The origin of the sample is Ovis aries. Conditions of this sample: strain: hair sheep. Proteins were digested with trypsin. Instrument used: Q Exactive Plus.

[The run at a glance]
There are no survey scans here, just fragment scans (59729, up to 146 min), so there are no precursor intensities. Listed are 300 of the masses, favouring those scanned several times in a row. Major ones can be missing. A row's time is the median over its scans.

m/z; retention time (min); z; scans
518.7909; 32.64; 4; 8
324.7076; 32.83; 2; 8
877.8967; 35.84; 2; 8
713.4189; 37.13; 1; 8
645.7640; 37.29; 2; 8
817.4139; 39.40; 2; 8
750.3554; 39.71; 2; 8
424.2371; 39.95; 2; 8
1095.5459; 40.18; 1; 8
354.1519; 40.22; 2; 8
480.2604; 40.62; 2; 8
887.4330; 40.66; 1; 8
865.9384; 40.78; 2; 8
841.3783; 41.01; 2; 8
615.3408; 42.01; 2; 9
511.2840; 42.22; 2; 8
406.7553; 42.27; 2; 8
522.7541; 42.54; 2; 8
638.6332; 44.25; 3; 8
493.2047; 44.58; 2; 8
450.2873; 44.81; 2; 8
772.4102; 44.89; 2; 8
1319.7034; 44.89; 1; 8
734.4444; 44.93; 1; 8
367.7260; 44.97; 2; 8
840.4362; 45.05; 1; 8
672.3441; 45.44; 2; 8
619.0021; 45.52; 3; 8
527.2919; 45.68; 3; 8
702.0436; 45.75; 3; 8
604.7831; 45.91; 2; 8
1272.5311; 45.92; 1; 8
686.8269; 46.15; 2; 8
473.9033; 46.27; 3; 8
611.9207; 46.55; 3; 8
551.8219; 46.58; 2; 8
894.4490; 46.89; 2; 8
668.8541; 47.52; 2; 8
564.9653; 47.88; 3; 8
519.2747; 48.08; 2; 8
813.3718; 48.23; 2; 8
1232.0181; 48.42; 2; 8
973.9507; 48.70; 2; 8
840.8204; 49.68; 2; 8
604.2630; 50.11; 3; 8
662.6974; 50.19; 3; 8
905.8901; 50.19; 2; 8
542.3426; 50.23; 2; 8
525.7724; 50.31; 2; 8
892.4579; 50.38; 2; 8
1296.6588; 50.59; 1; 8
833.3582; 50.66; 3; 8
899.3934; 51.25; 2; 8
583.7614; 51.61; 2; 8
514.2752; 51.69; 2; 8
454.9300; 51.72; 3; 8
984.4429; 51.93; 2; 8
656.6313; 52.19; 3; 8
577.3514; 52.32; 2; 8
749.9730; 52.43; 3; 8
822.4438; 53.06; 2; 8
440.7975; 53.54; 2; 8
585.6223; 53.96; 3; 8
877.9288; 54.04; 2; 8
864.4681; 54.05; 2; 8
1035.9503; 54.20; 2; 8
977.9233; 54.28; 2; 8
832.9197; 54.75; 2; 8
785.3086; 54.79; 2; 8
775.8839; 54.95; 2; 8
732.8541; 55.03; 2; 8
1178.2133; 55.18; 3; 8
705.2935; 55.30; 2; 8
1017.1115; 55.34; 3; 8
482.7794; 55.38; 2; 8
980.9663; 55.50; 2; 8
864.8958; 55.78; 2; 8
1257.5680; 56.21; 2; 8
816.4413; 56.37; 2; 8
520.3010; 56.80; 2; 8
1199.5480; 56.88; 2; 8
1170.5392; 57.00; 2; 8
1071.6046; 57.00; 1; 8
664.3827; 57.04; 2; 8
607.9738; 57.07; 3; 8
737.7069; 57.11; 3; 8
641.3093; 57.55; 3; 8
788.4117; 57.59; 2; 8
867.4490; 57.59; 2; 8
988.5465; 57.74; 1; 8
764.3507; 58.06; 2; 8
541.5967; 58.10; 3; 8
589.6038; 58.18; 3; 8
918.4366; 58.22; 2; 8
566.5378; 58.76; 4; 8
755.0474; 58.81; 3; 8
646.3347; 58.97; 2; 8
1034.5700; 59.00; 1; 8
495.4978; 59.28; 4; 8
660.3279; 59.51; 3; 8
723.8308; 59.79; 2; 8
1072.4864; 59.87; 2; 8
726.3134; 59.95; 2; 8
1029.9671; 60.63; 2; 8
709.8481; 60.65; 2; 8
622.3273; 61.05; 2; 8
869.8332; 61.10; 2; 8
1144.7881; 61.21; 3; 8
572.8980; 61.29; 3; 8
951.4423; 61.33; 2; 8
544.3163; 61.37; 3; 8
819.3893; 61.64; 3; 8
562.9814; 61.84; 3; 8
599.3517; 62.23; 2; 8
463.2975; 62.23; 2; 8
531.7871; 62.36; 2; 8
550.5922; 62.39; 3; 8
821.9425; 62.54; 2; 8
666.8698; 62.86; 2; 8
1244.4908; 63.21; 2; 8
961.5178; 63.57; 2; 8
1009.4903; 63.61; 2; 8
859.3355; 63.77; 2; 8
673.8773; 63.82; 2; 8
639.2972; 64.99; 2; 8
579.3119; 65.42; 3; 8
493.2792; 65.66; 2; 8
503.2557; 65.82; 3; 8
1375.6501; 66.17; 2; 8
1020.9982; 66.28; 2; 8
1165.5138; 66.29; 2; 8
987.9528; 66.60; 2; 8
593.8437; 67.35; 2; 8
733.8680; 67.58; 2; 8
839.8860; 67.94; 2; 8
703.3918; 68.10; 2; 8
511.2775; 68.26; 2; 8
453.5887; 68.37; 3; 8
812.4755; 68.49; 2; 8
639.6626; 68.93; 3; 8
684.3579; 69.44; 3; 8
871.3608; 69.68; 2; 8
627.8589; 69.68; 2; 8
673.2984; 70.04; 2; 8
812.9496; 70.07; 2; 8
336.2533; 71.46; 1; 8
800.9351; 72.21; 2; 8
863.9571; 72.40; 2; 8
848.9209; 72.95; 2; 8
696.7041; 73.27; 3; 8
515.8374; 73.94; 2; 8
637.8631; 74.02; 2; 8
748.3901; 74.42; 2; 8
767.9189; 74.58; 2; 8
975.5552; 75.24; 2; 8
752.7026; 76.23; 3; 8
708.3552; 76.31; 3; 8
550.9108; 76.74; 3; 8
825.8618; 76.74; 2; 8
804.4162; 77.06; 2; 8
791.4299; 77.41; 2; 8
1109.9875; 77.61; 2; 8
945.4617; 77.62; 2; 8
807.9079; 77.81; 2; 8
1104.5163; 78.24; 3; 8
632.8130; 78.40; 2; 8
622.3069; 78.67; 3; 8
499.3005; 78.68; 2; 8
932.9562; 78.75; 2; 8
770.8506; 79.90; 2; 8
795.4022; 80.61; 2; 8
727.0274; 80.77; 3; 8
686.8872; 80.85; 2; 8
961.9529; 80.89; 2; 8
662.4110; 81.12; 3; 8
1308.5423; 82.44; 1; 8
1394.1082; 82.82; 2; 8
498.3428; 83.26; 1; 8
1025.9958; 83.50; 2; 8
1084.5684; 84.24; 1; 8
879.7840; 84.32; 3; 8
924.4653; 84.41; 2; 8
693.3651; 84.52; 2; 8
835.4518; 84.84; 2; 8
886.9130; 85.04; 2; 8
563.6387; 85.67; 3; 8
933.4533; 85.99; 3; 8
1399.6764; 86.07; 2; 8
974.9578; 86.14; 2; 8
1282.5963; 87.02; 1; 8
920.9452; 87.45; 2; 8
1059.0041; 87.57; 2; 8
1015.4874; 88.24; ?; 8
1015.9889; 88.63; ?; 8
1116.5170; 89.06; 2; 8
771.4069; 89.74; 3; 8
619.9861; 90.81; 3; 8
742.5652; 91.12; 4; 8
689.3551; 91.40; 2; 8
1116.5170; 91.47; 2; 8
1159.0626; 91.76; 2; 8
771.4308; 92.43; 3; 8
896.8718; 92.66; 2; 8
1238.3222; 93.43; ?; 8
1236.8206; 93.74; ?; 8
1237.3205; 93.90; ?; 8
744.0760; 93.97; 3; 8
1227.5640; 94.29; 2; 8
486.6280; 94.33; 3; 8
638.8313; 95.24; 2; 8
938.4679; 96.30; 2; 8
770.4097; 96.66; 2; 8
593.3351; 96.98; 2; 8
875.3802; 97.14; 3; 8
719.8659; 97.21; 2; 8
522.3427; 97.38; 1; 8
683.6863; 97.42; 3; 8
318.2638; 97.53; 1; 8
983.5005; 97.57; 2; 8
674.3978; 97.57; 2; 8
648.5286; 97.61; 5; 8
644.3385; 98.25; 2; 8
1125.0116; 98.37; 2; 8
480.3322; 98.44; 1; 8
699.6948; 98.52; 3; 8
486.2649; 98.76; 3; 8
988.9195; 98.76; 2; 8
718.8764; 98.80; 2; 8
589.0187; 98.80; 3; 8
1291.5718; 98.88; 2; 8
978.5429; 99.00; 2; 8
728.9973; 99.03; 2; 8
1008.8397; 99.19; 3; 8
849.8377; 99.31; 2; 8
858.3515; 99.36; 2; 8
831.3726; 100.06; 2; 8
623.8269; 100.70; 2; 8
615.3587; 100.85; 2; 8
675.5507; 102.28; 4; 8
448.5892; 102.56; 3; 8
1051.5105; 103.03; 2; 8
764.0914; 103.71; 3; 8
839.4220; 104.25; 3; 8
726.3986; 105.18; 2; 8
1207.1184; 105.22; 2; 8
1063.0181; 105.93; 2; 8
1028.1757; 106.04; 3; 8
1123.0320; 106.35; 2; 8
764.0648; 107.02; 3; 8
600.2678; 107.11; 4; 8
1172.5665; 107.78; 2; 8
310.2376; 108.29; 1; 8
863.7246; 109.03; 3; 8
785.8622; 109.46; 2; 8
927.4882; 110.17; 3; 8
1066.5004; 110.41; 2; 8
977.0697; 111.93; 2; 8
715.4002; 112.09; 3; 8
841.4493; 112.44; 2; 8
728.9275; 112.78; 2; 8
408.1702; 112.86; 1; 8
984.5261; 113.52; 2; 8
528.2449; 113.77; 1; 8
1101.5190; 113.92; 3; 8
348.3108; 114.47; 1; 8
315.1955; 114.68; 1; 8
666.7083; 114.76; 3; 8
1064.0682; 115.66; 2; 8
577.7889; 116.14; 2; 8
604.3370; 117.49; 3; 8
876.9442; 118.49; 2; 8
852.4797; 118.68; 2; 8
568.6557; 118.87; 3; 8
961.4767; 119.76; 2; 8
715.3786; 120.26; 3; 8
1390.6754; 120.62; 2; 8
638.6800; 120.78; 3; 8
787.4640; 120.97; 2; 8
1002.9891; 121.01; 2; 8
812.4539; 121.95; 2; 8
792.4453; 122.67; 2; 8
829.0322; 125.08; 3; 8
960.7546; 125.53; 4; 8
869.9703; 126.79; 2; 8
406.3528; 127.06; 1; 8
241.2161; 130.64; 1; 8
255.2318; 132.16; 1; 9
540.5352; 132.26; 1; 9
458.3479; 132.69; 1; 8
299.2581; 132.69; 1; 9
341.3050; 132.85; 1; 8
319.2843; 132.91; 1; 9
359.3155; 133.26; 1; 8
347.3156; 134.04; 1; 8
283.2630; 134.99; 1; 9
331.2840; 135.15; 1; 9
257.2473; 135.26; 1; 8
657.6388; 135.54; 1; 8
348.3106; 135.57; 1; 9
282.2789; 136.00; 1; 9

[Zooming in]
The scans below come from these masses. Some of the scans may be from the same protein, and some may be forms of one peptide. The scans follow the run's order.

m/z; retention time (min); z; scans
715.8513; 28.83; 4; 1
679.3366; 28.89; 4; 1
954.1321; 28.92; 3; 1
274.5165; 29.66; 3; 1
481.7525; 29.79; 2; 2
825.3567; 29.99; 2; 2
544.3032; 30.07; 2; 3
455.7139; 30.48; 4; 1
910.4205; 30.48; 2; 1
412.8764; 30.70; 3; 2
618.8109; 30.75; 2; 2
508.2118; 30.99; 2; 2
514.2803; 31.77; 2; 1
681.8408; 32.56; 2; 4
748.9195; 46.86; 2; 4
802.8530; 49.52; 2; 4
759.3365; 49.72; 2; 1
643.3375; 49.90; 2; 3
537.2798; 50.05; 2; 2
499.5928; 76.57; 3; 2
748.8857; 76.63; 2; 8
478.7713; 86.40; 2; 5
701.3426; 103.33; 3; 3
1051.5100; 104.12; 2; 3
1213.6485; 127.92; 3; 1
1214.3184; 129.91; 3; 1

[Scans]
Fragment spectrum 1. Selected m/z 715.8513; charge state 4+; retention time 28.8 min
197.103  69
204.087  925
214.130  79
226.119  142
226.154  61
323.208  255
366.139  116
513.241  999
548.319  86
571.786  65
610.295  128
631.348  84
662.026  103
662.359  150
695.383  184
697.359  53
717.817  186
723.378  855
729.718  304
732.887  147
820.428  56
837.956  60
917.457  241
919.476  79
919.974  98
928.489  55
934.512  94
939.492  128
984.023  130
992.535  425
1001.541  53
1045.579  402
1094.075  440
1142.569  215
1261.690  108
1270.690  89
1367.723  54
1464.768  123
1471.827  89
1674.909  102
Peptide: GRPSDPLPPKPQPEVQNK plus an N-glycan near 876 Da; its composition is open
Conf.: probable, 90%
What each peak is: 513.24 b5; 204.09 ox HexNAc; 723.38 b7; 1094.08 Y1^2; 992.54 Y0^2; 1045.58 b10; 729.72 Y1^3; 323.21 internal PPK; 695.38 a7; 662.36 Y0^3+i; 226.12 internal PQ; 939.49 y8; 610.30 b6; 366.14 ox HexHexNAc; 1261.69 y11; 662.03 Y0^3; 919.97 b17^2+i; 1270.69 b12; 1471.83 y13; 548.32 internal PPKPQ; 631.35 y11^2; 919.48 b17^2; 214.13 b2; 197.10 b2-17; 226.15 internal PK; 820.43 b8

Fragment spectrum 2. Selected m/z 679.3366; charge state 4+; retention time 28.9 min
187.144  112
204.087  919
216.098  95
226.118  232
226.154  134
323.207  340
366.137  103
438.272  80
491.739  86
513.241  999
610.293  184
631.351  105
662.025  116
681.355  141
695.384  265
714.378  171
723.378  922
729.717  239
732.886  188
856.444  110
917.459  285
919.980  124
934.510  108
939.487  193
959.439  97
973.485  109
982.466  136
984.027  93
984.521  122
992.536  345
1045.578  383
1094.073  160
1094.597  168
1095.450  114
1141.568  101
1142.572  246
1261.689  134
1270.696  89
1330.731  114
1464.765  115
Peptide: GRPSDPLPPKPQPEVQN(+730.26)K
Conf.: probable, 90%
What each peak is: 513.24 b5; 723.38 b7; 204.09 ox HexNAc; 1045.58 b10; 992.54 Y0^2; 323.21 internal PPK; 695.38 a7; 729.72 Y1^3; 226.12 internal PQ; 939.49 y8; 610.29 b6; 714.38 y6; 1094.07 Y1^2; 226.15 internal PK; 1261.69 y11; 662.03 Y0^3; 631.35 y11^2; 366.14 ox HexHexNAc; 1270.70 b12

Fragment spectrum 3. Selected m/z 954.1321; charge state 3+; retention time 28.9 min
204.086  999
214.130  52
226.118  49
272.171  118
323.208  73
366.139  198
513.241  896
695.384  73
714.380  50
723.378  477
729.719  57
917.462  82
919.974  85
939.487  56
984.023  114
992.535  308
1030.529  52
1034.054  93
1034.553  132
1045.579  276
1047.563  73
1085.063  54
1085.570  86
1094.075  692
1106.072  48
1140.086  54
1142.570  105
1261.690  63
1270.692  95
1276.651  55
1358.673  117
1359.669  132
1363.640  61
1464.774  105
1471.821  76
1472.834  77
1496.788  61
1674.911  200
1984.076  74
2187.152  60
Peptide: GRPSDPLPPKPQPEVQN(+876.32)K
Conf.: probable, 90%
What each peak is: 204.09 ox HexNAc; 513.24 b5; 1094.08 Y1^2; 723.38 b7; 992.54 Y0^2; 1045.58 b10; 366.14 ox HexHexNAc; 1270.69 b12; 1472.83 y13+i; 1471.82 y13; 1984.08 Y0; 695.38 a7; 323.21 internal PPK; 1261.69 y11; 1496.79 b14; 2187.15 Y1; 729.72 Y1^3; 939.49 y8; 1276.65 Y3^2; 214.13 b2; 714.38 y6; 226.12 internal PQ

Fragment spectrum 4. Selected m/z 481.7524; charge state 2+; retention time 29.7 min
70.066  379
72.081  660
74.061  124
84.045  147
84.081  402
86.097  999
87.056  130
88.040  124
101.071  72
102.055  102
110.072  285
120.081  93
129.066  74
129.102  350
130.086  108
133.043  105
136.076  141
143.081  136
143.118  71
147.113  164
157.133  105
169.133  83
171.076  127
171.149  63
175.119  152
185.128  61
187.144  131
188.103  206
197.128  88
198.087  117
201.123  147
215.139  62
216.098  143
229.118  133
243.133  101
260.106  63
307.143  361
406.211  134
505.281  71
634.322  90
Peptide: NTIEVVC(+57.02)K
Conf.: confident, 99%
What each peak is: 86.10 imm(L/I); 72.08 imm(V); 84.08 imm(K-17); 307.14 y2; 129.10 y1-18; 188.10 a2; 147.11 y1; 84.05 imm(E-18); 201.12 internal EV-28; 216.10 b2; 406.21 y3; 229.12 internal EV; 187.14 internal TI-28; 87.06 a1; 74.06 imm(T); 198.09 b2-18; 130.09 y1-17; 133.04 imm(C(cam)); 102.06 imm(E); 243.13 internal IE; 634.32 y5; 197.13 internal TI-18; 505.28 y4; 260.11 internal VC(+57.02); 215.14 internal TI

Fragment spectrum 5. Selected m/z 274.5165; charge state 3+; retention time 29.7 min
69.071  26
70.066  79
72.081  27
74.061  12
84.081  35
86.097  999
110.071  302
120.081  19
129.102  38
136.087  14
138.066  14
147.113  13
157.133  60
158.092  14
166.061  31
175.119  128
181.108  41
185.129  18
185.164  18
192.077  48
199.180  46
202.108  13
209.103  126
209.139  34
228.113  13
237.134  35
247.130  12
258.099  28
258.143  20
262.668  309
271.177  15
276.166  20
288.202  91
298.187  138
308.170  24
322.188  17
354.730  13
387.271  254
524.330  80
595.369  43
Peptide: LIAHVIR
Conf.: confident, 99%
What each peak is: 86.10 imm(L/I); 262.67 y4^2; 110.07 imm(H); 387.27 y3; 298.19 y5^2; 175.12 y1; 209.10 internal AH; 288.20 y2; 524.33 y4; 157.13 internal IA-28; 199.18 a2; 595.37 y5; 181.11 internal AH-28; 237.13 internal HV; 209.14 internal HV-28; 72.08 imm(V); 308.17 internal AHV; 185.13 internal IA; 322.19 internal IAH; 271.18 y2-17; 158.09 y1-17; 354.73 y6^2

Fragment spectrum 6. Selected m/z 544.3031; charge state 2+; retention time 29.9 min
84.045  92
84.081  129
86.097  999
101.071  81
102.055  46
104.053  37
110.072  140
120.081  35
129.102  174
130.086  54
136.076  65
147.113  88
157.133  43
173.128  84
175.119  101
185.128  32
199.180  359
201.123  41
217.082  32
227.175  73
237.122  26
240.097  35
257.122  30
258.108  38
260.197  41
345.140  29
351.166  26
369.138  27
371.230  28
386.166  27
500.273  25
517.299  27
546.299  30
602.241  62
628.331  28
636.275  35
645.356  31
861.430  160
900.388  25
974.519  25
Peptide: LLSEQQEIK
Conf.: confident, 99%
What each peak is: 86.10 imm(L/I); 199.18 a2; 129.10 y1-18; 861.43 y7; 84.08 imm(K-17); 84.05 imm(E-18); 147.11 y1; 173.13 internal LS-28; 101.07 imm(Q); 227.18 b2; 130.09 y1-17; 102.06 imm(E); 260.20 y2; 201.12 internal LS; 258.11 internal EQ; 240.10 internal EQ-18; 217.08 internal SE; 645.36 y5; 257.12 internal QQ; 345.14 internal SEQ; 371.23 y3-18; 628.33 y5-17; 386.17 internal EQQ; 517.30 y4; 500.27 y4-17; 974.52 y8

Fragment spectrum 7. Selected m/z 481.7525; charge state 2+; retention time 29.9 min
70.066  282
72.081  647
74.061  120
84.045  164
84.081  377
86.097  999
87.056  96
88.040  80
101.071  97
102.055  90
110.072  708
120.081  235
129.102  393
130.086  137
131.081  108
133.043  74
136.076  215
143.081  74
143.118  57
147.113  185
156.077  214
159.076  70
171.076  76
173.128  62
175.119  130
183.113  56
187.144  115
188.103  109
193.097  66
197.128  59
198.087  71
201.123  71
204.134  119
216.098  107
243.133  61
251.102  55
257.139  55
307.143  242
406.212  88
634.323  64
Same precursor as scan 4 and at about the same time. Shared peaks include scan 4's b2, y1, y2, y3 and y5.
Peptide: NTIEVVC(+57.02)K
Conf.: confident, 99%
What each peak is: 86.10 imm(L/I); 72.08 imm(V); 129.10 y1-18; 84.08 imm(K-17); 307.14 y2; 147.11 y1; 84.05 imm(E-18); 130.09 y1-17; 74.06 imm(T); 188.10 a2; 216.10 b2; 87.06 a1; 102.06 imm(E); 406.21 y3; 133.04 imm(C(cam)); 198.09 b2-18; 634.32 y5

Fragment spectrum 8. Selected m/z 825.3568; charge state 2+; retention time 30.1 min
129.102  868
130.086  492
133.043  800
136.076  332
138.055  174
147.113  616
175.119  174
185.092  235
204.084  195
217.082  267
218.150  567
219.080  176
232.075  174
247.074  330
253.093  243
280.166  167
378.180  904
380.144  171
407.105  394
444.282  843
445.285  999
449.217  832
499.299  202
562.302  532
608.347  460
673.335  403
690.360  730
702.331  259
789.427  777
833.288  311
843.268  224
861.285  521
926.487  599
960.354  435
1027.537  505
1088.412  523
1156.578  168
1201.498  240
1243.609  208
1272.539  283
Peptide: MDC(+57.02)SETHVQLAC(+57.02)AK
Conf.: confident, 99%
What each peak is: 378.18 y3; 129.10 y1-18; 449.22 y4; 133.04 imm(C(cam)); 789.43 y7; 690.36 y6; 147.11 y1; 926.49 y8; 218.15 y2; 562.30 y5; 1088.41 b9; 861.29 b7; 1027.54 y9; 130.09 y1-17; 960.35 b8; 673.34 y6-17; 407.11 b3; 247.07 b2; 833.29 a7; 1272.54 b11; 217.08 internal SE; 1201.50 b10; 843.27 b7-18; 1243.61 y11; 219.08 a2; 232.08 internal AC(+57.02); 1156.58 y10

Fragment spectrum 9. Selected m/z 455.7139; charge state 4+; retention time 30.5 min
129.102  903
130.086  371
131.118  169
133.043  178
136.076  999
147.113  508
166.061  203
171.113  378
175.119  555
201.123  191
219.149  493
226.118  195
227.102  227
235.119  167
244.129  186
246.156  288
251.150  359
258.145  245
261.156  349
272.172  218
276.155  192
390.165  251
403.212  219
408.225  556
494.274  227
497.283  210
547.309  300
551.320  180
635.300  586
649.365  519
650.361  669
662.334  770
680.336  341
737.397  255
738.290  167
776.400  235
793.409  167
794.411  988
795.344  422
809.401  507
Peptide: LHDKESSEEDEIFNK
Conf.: probable, 90%
What each peak is: 129.10 y1-18; 408.23 y3; 147.11 y1; 130.09 y1-17; 251.15 b2; 261.16 y2; 494.27 b4; 244.13 y2-17

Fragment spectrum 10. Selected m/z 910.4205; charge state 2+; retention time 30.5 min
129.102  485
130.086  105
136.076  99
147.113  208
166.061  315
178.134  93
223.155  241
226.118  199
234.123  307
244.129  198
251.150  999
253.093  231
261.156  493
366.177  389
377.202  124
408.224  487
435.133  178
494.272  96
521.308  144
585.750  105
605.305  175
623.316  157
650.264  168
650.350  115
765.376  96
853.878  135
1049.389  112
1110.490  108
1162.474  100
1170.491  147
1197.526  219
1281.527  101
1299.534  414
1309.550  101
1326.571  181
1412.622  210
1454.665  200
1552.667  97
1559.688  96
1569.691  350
The same neutral mass as scan 9, in a different charge state and at about the same time. Recurring here: that scan's b2, b4, y1, y2 and y3.
Peptide: LHDKESSEEDEIFNK
Conf.: confident, 99%
What each peak is: 251.15 b2; 261.16 y2; 408.22 y3; 129.10 y1-18; 1299.53 b11; 366.18 b3; 1569.69 y13; 223.16 a2; 253.09 internal HD; 1197.53 y10; 1412.62 b12; 147.11 y1; 1454.67 y12; 244.13 y2-17; 1326.57 y11; 605.31 b5-18; 623.32 b5; 1170.49 b10; 521.31 y4; 853.88 y14^2; 650.35 y5; 1110.49 y9; 130.09 y1-17; 585.75 b10^2; 1281.53 b11-18; 1309.55 y11-17; 1552.67 y13-17; 494.27 b4; 765.38 y6; 1559.69 b13

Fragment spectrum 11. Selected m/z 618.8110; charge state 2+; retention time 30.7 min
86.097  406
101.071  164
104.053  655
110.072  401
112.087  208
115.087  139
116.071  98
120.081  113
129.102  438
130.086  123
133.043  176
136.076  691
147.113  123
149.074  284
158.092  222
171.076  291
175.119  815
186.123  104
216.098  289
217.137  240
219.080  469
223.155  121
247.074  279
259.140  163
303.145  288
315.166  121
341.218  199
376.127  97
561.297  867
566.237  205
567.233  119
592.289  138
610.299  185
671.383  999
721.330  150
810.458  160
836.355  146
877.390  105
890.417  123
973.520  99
Peptide: DMYRPLNATR
Conf.: confident, 99%
What each peak is: 671.38 y6; 561.30 y9^2; 175.12 y1; 136.08 imm(Y); 104.05 imm(M); 219.08 a2; 86.10 imm(L/I); 247.07 b2; 158.09 y1-17; 112.09 imm(R-17); 566.24 b4; 610.30 parent-17^2; 259.14 y2-17; 810.46 y7-17; 890.42 b7; 973.52 y8-17

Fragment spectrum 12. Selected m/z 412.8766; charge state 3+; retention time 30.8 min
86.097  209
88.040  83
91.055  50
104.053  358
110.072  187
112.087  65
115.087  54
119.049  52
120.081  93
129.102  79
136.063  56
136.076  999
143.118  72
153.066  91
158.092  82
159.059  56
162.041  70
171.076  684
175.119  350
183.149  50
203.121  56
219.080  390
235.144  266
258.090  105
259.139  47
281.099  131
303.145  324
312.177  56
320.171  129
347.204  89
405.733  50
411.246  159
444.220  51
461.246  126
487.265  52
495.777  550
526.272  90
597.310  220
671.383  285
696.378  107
Peptide: DMYRPLNATR
Conf.: confident, 99%
What each peak is: 136.08 imm(Y); 495.78 y8^2; 219.08 a2; 104.05 imm(M); 175.12 y1; 671.38 y6; 86.10 imm(L/I); 320.17 internal YR; 461.25 y4; 347.20 y3; 88.04 a1; 158.09 y1-17; 112.09 imm(R-17); 487.27 y8-17^2; 444.22 y4-17; 405.73 y7-17^2; 259.14 y2-17
Apparently also in the isolation window: YVGSMVADVHR (3+, m/z 411.87): 312.18 y2; 411.25 y3; 526.27 y4; 597.31 y5; 696.38 y6

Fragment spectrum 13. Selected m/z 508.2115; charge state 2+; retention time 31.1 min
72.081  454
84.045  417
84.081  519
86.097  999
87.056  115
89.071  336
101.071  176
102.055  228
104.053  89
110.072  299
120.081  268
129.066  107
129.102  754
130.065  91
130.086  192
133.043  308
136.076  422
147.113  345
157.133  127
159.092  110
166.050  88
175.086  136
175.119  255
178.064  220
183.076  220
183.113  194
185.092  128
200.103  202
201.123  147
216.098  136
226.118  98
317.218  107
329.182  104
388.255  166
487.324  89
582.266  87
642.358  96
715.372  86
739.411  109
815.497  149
Peptide: C(+57.02)C(+57.02)LC(+57.02)QFK
Conf.: unlikely, 35%
What each peak is: 86.10 imm(L/I); 129.10 y1-18; 84.08 imm(K-17); 84.05 imm(Q-17); 147.11 y1; 133.04 a1; 120.08 imm(F); 130.09 y1-17; 101.07 imm(Q); 582.27 y4

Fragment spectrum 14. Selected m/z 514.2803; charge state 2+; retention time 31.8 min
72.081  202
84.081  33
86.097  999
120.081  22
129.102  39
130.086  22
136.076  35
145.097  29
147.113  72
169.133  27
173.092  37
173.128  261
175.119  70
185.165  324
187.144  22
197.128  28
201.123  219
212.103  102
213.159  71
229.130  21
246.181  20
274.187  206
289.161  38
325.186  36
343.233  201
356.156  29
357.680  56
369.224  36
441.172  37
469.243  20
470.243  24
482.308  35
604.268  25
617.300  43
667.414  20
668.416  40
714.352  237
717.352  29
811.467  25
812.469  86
Peptide: SLIPNNDVR
Conf.: confident, 99%
What each peak is: 86.10 imm(L/I); 173.13 a2; 714.35 y6; 201.12 b2; 274.19 y2; 72.08 imm(V); 212.10 internal PN; 175.12 y1; 357.68 y6^2; 617.30 y5; 441.17 internal PNND; 325.19 internal IPN

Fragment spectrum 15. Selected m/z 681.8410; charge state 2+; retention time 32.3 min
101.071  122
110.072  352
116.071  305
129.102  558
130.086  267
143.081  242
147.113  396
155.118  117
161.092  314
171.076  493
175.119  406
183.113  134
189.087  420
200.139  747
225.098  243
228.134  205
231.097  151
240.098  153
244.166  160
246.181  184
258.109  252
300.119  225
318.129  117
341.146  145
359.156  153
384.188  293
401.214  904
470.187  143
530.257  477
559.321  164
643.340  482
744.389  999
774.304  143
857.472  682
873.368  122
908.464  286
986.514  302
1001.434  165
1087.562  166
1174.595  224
Peptide: STSTELTIEPER
Conf.: confident, 99%
What each peak is: 744.39 y6; 401.21 y3; 857.47 y7; 171.08 b2-18; 643.34 y5; 530.26 y4; 189.09 b2; 175.12 y1; 161.09 a2; 986.51 y8; 384.19 y3-17; 258.11 b3-18; 300.12 internal STE-18; 1174.60 y10; 1087.56 y9; 359.16 b4-18; 231.10 internal TE; 318.13 internal STE

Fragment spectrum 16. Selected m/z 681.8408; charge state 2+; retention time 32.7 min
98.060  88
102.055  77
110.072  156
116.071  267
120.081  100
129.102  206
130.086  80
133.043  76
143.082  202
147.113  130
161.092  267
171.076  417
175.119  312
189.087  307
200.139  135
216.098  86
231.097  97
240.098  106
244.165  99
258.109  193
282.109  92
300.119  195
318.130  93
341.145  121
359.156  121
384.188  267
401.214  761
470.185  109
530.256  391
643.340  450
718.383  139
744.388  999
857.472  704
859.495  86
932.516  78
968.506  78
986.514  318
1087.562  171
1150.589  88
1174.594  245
Same precursor as scan 15 and at about the same time. Shared peaks include that scan's y3, y4, y5, y6, y7, y8, y9 and y10.
Peptide: STSTELTIEPER
Conf.: confident, 99%
What each peak is: 744.39 y6; 401.21 y3; 857.47 y7; 643.34 y5; 171.08 b2-18; 530.26 y4; 986.51 y8; 175.12 y1; 189.09 b2; 384.19 y3-17; 161.09 a2; 1174.59 y10; 300.12 internal STE-18; 258.11 b3-18; 1087.56 y9; 359.16 b4-18; 231.10 internal TE; 318.13 internal STE; 968.51 y8-18; 102.06 imm(E)

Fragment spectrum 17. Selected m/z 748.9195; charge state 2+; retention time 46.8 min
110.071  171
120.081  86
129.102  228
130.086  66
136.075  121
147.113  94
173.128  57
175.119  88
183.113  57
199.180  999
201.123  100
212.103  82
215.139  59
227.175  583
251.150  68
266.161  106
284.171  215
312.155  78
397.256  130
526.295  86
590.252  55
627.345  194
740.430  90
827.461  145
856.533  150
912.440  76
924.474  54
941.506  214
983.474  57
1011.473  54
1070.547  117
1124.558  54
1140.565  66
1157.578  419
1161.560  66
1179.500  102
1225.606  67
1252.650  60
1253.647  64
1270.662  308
Peptide: LILSENSLTELHK
Conf.: confident, 99%
What each peak is: 199.18 a2; 227.18 b2; 1157.58 y10; 1270.66 y11; 129.10 y1-18; 284.17 y2; 941.51 y8; 627.35 y5; 110.07 imm(H); 827.46 y7; 397.26 y3; 1070.55 y9; 266.16 y2-18; 201.12 internal LS; 147.11 y1; 740.43 y6; 526.30 y4; 251.15 internal LH; 130.09 y1-17; 1253.65 y11-17; 1252.65 y11-18; 215.14 internal LT; 183.11 internal LS-18; 173.13 internal LS-28; 924.47 y8-17

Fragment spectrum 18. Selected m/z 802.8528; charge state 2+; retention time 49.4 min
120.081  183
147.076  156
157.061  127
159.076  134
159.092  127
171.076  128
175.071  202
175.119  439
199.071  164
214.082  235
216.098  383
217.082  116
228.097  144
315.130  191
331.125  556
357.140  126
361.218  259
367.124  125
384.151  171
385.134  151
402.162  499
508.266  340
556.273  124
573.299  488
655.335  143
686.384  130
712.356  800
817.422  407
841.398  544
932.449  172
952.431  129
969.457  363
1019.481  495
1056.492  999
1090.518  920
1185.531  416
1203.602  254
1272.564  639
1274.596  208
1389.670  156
Peptide: SSGTSESQEGFFWR
Conf.: confident, 99%
What each peak is: 1056.49 y8; 712.36 y5; 1272.56 y10; 841.40 y6; 402.16 b5-18; 175.12 y1; 1185.53 y9; 969.46 y7; 508.27 y3; 214.08 b3-18; 175.07 b2; 315.13 b4-18; 120.08 imm(F); 199.07 internal SE-18; 147.08 a2; 655.34 y4; 159.08 internal GT; 952.43 y7-17; 159.09 imm(W); 157.06 b2-18; 217.08 internal SE
Apparently also in the isolation window: SQDAIASDMLPDVSR (2+, m/z 802.88): 216.10 b2; 331.13 b3; 361.22 y3; 573.30 y5; 686.38 y6; 817.42 y7; 932.45 y8; 1019.48 y9; 1090.52 y10; 1203.60 y11; 1389.67 y13

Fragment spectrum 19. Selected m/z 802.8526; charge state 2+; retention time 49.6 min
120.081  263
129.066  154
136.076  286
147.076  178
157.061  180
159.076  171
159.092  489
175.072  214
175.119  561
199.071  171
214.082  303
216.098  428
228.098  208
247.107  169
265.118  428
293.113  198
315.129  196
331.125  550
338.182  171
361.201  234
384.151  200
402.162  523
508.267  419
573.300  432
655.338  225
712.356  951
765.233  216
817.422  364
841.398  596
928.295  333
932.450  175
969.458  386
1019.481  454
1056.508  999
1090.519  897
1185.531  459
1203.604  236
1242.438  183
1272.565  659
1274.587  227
The same precursor as scan 18 and at about the same time. The peaks in common include that scan's y1, y3, y4, y5, y6, y7, y9 and y10.
Peptide: SSGTSESQEGFFWR
Conf.: confident, 99%
What each peak is: 712.36 y5; 1272.57 y10; 841.40 y6; 175.12 y1; 402.16 b5-18; 159.09 imm(W); 1185.53 y9; 508.27 y3; 969.46 y7; 214.08 b3-18; 120.08 imm(F); 361.20 y2; 655.34 y4; 175.07 b2; 315.13 b4-18; 157.06 b2-18; 147.08 a2; 159.08 internal GT
Apparently also in the isolation window: SQDAIASDMLPDVSR (2+, m/z 802.88): 216.10 b2; 331.13 b3; 573.30 y5; 817.42 y7; 932.45 y8; 1019.48 y9; 1090.52 y10; 1203.60 y11

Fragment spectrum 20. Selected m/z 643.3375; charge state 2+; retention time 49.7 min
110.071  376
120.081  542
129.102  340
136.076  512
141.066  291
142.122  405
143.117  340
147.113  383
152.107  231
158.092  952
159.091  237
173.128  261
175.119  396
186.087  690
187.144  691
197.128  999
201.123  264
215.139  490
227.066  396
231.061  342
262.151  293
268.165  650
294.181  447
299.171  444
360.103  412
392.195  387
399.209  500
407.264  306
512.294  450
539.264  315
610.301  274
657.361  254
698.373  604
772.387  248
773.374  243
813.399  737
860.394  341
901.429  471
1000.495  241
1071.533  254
Peptide: LTAVEDSYLFK
Conf.: confident, 99%
What each peak is: 197.13 b2-18; 187.14 a2; 268.17 b3-18; 120.08 imm(F); 136.08 imm(Y); 215.14 b2; 901.43 y7; 294.18 y2; 147.11 y1; 129.10 y1-18; 407.26 y3; 657.36 y5; 1071.53 y9; 772.39 y6; 1000.50 y8

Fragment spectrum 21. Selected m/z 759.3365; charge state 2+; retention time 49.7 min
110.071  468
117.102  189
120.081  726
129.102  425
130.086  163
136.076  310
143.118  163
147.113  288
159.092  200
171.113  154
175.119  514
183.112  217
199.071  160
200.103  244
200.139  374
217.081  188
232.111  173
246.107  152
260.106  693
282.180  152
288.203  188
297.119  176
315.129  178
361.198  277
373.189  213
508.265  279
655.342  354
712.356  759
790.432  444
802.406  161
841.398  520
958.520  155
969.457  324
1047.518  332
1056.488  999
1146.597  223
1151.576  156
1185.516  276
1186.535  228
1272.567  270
Against scan 19, this peptide measures about 87.03 Da lighter. The peaks in common include that scan's y1, y2, y3, y5, y6, y7 and y10.
Peptide: SGTSESQEGFFWR
Conf.: confident, 99%
What each peak is: 1056.49 y8; 712.36 y5; 120.08 imm(F); 841.40 y6; 175.12 y1; 969.46 y7; 508.27 y3; 361.20 y2; 1272.57 y10; 159.09 imm(W); 217.08 internal SE; 315.13 b4-18; 199.07 internal SE-18; 246.11 b3

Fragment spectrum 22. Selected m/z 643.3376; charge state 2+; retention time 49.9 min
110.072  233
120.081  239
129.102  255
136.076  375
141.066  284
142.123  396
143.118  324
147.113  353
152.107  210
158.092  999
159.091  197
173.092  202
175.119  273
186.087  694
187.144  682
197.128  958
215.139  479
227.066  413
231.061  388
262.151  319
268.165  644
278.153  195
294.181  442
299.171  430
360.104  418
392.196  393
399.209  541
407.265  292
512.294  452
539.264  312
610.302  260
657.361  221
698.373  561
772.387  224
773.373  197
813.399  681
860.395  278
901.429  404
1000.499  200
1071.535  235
The same precursor as scan 20 and at about the same time. Shared peaks include that scan's y1, y2, y3, y5, y6, y7, y8 and y9.
Peptide: LTAVEDSYLFK
Conf.: confident, 99%
What each peak is: 197.13 b2-18; 187.14 a2; 268.17 b3-18; 215.14 b2; 294.18 y2; 901.43 y7; 136.08 imm(Y); 147.11 y1; 407.27 y3; 129.10 y1-18; 120.08 imm(F); 1071.54 y9; 772.39 y6; 657.36 y5; 1000.50 y8

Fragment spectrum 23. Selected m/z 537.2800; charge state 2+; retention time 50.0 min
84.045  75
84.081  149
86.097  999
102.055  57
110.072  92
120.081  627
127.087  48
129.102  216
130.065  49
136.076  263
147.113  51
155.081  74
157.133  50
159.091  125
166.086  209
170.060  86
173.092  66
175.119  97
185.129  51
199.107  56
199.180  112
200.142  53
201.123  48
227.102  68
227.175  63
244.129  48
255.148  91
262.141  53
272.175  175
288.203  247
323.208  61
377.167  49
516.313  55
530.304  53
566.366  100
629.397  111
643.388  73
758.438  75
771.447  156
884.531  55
Peptide: no confident match

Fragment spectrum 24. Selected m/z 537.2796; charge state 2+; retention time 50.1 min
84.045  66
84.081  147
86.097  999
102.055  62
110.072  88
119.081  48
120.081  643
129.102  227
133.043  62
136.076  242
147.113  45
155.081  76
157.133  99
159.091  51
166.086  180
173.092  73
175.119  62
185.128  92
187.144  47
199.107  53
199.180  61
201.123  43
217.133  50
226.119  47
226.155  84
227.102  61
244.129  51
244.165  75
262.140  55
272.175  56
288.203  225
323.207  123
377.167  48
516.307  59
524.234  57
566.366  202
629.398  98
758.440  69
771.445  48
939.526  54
Peptide: no reliable match

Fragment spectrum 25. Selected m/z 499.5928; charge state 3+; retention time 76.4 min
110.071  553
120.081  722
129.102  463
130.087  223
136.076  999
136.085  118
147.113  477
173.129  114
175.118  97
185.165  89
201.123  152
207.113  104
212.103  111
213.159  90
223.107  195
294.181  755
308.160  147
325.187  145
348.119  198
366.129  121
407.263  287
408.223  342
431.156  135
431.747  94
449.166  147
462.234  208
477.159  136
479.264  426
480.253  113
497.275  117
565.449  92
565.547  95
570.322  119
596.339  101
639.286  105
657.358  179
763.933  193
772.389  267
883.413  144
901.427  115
Relative to scan 22, this peptide measures about 211.10 Da heavier. Shared peaks include that scan's y1, y2, y3, y5, y6 and y7.
Peptide: NPLTAVEDSYLFK
Conf.: confident, 99%
What each peak is: 136.08 imm(Y); 294.18 y2; 120.08 imm(F); 147.11 y1; 129.10 y1-18; 479.26 b5-18; 408.22 b4-18; 407.26 y3; 772.39 y6; 130.09 y1-17; 348.12 internal DSY-18; 657.36 y5; 308.16 b3-17; 325.19 b3; 883.41 y7-18; 366.13 internal DSY; 570.32 y4; 497.28 b5; 901.43 y7; 212.10 b2; 596.34 b6

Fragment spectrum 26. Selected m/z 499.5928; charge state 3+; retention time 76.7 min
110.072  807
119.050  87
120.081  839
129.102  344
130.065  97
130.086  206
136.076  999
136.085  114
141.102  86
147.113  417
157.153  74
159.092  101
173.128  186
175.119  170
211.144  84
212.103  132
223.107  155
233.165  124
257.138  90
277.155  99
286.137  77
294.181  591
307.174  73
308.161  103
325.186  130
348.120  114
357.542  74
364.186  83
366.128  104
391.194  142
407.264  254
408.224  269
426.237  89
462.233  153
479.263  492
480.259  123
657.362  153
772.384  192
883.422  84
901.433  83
Same precursor as scan 25 and at about the same time. Recurring here: that scan's b2, b3, y1, y2, y3, y5, y6 and y7.
Peptide: NPLTAVEDSYLFK
Conf.: confident, 99%
What each peak is: 136.08 imm(Y); 120.08 imm(F); 294.18 y2; 479.26 b5-18; 147.11 y1; 129.10 y1-18; 408.22 b4-18; 407.26 y3; 130.09 y1-17; 772.38 y6; 657.36 y5; 212.10 b2; 325.19 b3; 348.12 internal DSY-18; 366.13 internal DSY; 308.16 b3-17; 277.16 y2-17; 426.24 b4; 883.42 y7-18; 211.14 internal PL; 901.43 y7; 364.19 internal SYL; 307.17 b3-18

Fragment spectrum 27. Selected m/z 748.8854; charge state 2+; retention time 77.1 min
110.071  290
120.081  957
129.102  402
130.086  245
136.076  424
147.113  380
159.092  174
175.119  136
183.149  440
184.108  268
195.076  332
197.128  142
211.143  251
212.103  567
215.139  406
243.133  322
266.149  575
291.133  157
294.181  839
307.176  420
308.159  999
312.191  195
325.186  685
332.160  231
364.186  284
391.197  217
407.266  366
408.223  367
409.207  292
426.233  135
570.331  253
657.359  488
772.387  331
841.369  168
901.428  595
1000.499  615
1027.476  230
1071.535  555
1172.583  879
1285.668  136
Same neutral mass as scan 25, at another charge. The peaks in common include that scan's b3, y1, y2, y3, y4, y5, y6 and y7.
Peptide: NPLTAVEDSYLFK
Conf.: confident, 99%
What each peak is: 308.16 b3-17; 120.08 imm(F); 1172.58 y10; 294.18 y2; 325.19 b3; 1000.50 y8; 901.43 y7; 212.10 b2; 1071.54 y9; 657.36 y5; 183.15 internal PL-28; 136.08 imm(Y); 307.18 b3-18; 215.14 internal LT; 129.10 y1-18; 147.11 y1; 408.22 b4-18; 407.27 y3; 195.08 b2-17; 772.39 y6; 409.21 b4-17; 364.19 internal SYL; 184.11 a2; 570.33 y4; 211.14 internal PL; 130.09 y1-17; 312.19 internal PLT; 197.13 internal LT-18; 1285.67 y11; 426.23 b4

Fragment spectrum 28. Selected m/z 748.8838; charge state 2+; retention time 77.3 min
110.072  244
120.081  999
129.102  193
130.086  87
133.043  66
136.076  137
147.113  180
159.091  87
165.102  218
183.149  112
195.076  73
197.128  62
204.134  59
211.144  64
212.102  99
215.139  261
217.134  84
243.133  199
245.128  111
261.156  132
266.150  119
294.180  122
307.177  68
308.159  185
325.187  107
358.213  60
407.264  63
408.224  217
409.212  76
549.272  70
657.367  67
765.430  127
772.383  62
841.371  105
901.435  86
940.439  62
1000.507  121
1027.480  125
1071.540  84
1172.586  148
Same precursor as scan 27 and at about the same time. Shared peaks include that scan's y2, y3, y5, y6, y7, y8, y9 and y10.
Peptide: NPLTAVEDSYLFK
Conf.: confident, 99%
What each peak is: 120.08 imm(F); 215.14 internal LT; 408.22 b4-18; 129.10 y1-18; 308.16 b3-17; 147.11 y1; 1172.59 y10; 136.08 imm(Y); 294.18 y2; 1000.51 y8; 183.15 internal PL-28; 325.19 b3; 212.10 b2; 130.09 y1-17; 901.44 y7; 1071.54 y9; 409.21 b4-17; 195.08 b2-17; 307.18 b3-18; 657.37 y5; 211.14 internal PL; 407.26 y3; 197.13 internal LT-18; 772.38 y6

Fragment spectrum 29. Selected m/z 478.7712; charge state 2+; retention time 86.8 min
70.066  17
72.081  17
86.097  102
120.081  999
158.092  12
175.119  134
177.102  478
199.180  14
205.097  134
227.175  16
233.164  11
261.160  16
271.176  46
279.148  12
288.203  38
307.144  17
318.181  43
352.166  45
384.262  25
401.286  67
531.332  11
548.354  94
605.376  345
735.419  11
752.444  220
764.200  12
Peptide: GFFGFLLR
Conf.: confident, 99%
What each peak is: 120.08 imm(F); 177.10 a2; 605.38 y5; 752.44 y6; 205.10 b2; 175.12 y1; 86.10 imm(L/I); 548.35 y4; 401.29 y3; 271.18 y2-17; 352.17 b3; 318.18 internal GFL; 288.20 y2; 384.26 y3-17; 227.18 internal LL; 261.16 internal FL; 199.18 internal LL-28; 158.09 y1-17; 531.33 y4-17; 735.42 y6-17; 233.16 internal FL-28

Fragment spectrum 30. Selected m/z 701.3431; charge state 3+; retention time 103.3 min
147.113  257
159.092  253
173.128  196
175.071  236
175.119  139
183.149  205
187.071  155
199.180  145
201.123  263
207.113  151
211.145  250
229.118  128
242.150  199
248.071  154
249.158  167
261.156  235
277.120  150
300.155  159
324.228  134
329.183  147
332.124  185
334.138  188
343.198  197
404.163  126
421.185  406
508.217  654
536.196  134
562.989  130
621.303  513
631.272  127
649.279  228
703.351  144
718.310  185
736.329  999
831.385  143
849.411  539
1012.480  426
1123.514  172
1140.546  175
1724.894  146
Peptide: DSFEGLLSLQYLDLSC(+57.02)NK
Conf.: confident, 99%
What each peak is: 736.33 y6; 508.22 y4; 849.41 b8; 621.30 y5; 1012.48 y8; 421.19 y3; 201.12 internal LS; 147.11 y1; 175.07 a2; 261.16 y2; 649.28 b6; 242.15 internal LQ; 173.13 internal LS-28; 334.14 internal FEG; 718.31 y6-18; 332.12 b3-18; 1140.55 y9; 1123.51 y9-17; 300.16 internal EGL; 187.07 internal EG; 248.07 internal SC(+57.02); 277.12 internal FE; 329.18 internal SLQ; 831.39 b8-18; 536.20 b5; 229.12 internal LD; 631.27 b6-18; 404.16 y3-17

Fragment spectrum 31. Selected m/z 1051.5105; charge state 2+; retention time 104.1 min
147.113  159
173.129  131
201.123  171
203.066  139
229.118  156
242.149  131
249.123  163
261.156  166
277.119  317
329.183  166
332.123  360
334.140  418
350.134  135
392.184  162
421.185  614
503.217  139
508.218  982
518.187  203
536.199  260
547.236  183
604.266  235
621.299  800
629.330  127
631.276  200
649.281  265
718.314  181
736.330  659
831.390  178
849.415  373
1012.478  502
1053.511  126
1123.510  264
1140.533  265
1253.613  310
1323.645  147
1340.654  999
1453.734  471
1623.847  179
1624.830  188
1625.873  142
Same neutral mass as scan 30, at another charge. Recurring here: that scan's y1, y2, y3, y4, y5, y6, y8 and y9.
Peptide: DSFEGLLSLQYLDLSC(+57.02)NK
Conf.: confident, 99%
What each peak is: 1340.65 y11; 508.22 y4; 621.30 y5; 736.33 y6; 421.19 y3; 1012.48 y8; 1453.73 y12; 334.14 internal FEG; 332.12 b3-18; 277.12 internal FE; 1253.61 b11; 1140.53 y9; 649.28 b6; 1123.51 y9-17; 536.20 b5; 518.19 b5-18; 631.28 b6-18; 718.31 y6-18; 1623.85 y14; 831.39 b8-18; 201.12 internal LS; 261.16 y2; 329.18 internal SLQ; 249.12 internal FE-28; 392.18 internal YLD; 147.11 y1; 229.12 internal LD; 203.07 b2; 350.13 b3; 242.15 internal LQ; 173.13 internal LS-28

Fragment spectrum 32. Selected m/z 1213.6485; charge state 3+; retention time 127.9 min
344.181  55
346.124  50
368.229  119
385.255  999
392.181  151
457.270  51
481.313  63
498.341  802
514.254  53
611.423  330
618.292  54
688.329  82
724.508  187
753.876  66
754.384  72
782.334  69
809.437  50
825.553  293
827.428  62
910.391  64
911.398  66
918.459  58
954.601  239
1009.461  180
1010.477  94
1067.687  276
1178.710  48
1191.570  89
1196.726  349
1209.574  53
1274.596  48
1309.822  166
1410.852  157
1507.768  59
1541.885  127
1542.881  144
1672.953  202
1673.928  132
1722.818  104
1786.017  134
Peptide: YLDMGTTQVSLTTIESILMMTLELETLILPIR
Conf.: confident, 99%
What each peak is: 385.26 y3; 498.34 y4; 1196.73 y10; 611.42 y5; 825.55 y7; 1067.69 y9; 954.60 y8; 1672.95 y14; 724.51 y6; 1009.46 b9; 1309.82 y11; 1410.85 y12; 392.18 b3; 1542.88 y13+i; 1786.02 y15; 1541.89 y13; 368.23 y3-17; 1722.82 b16-18; 1191.57 b11-18; 782.33 b7; 911.40 b8+i; 910.39 b8; 481.31 y4-17; 344.18 internal TIE; 1209.57 b11; 1178.71 y10-18

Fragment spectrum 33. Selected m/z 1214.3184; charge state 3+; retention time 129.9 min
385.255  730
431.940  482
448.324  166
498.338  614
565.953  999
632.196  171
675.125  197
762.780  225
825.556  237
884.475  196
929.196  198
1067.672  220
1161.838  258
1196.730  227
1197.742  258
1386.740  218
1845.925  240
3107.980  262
Peptide: YLDMGTTQVSLTTIESILMMTLELETLILPIR selected as M+2
Conf.: possible, 60%
What each peak is: 385.26 y3; 498.34 y4; 1197.74 y10+i; 825.56 y7; 1196.73 y10; 1067.67 y9

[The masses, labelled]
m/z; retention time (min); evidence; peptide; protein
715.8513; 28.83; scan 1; GRPSDPLPPKPQPEVQNK with an N-glycan of about 876 Da, composition not settled; Uncharacterized protein (A0AC11D5U1)
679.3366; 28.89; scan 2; GRPSDPLPPKPQPEVQN(+730.26)K; Uncharacterized protein (A0AC11D5U1)
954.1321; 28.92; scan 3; GRPSDPLPPKPQPEVQN(+876.32)K; Uncharacterized protein (A0AC11D5U1)
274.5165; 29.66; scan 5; LIAHVIR; Uncharacterized protein (A0AC11D5U1)
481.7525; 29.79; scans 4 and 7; NTIEVVC(+57.02)K; Uncharacterized protein (A0AC11D5U1)
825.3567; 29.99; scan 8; MDC(+57.02)SETHVQLAC(+57.02)AK; Uncharacterized protein (A0AC11D5U1)
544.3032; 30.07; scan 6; LLSEQQEIK; Uncharacterized protein (A0AC11D5U1)
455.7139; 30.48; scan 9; LHDKESSEEDEIFNK; Uncharacterized protein (A0AC11D5U1)
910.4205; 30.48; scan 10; LHDKESSEEDEIFNK; Uncharacterized protein (A0AC11D5U1)
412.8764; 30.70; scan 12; DMYRPLNATR; Uncharacterized protein (A0AC11D5U1)
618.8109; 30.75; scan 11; DMYRPLNATR; Uncharacterized protein (A0AC11D5U1)
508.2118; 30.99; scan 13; C(+57.02)C(+57.02)LC(+57.02)QFK (only a guess); Uncharacterized protein (A0AC11D5U1), if the peptide is right
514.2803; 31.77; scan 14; SLIPNNDVR; Uncharacterized protein (A0AC11D5U1)
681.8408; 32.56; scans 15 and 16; STSTELTIEPER; Uncharacterized protein (A0AC11D5U1)
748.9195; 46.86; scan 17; LILSENSLTELHK; Uncharacterized protein (A0AC11D5U1)
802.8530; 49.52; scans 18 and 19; SSGTSESQEGFFWR; Uncharacterized protein (A0AC11D5U1)
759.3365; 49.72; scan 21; SGTSESQEGFFWR; Uncharacterized protein (A0AC11D5U1)
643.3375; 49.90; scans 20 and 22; LTAVEDSYLFK; Uncharacterized protein (A0AC11D5U1)
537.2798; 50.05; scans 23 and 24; unknown; -
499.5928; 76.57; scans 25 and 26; NPLTAVEDSYLFK; Uncharacterized protein (A0AC11D5U1)
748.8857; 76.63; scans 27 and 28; NPLTAVEDSYLFK; Uncharacterized protein (A0AC11D5U1)
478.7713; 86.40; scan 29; GFFGFLLR; Uncharacterized protein (A0AC11D5U1)
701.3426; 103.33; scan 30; DSFEGLLSLQYLDLSC(+57.02)NK; Uncharacterized protein (A0AC11D5U1)
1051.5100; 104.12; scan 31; DSFEGLLSLQYLDLSC(+57.02)NK; Uncharacterized protein (A0AC11D5U1)
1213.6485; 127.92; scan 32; YLDMGTTQVSLTTIESILMMTLELETLILPIR; Uncharacterized protein (A0AC11D5U1)
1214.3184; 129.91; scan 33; YLDMGTTQVSLTTIESILMMTLELETLILPIR selected as M+2 (uncertain); Uncharacterized protein (A0AC11D5U1), if the peptide is right

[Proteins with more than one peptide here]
- Scans 1, 2, 3, 4, 5, 6, 7, 8, 9, 10, 11, 12, 14, 15, 16, 17, 18, 19, 20, 21, 22, 25, 26, 27, 28, 29, 30, 31 and 32: 17 peptides of Uncharacterized protein (LOC101120000, A0AC11D5U1). These scans cover residues 1639-1669, 1799-1811, 1817-1848, 1858-1865, 1905-1916, 2171-2188, 2398-2406, 2408-2414, 2418-2431, 2442-2450, 2535-2542, 2545-2558, 2566-2575 and 2583-2597 of its 2635 residues. Scans 13 and 33 may belong here too.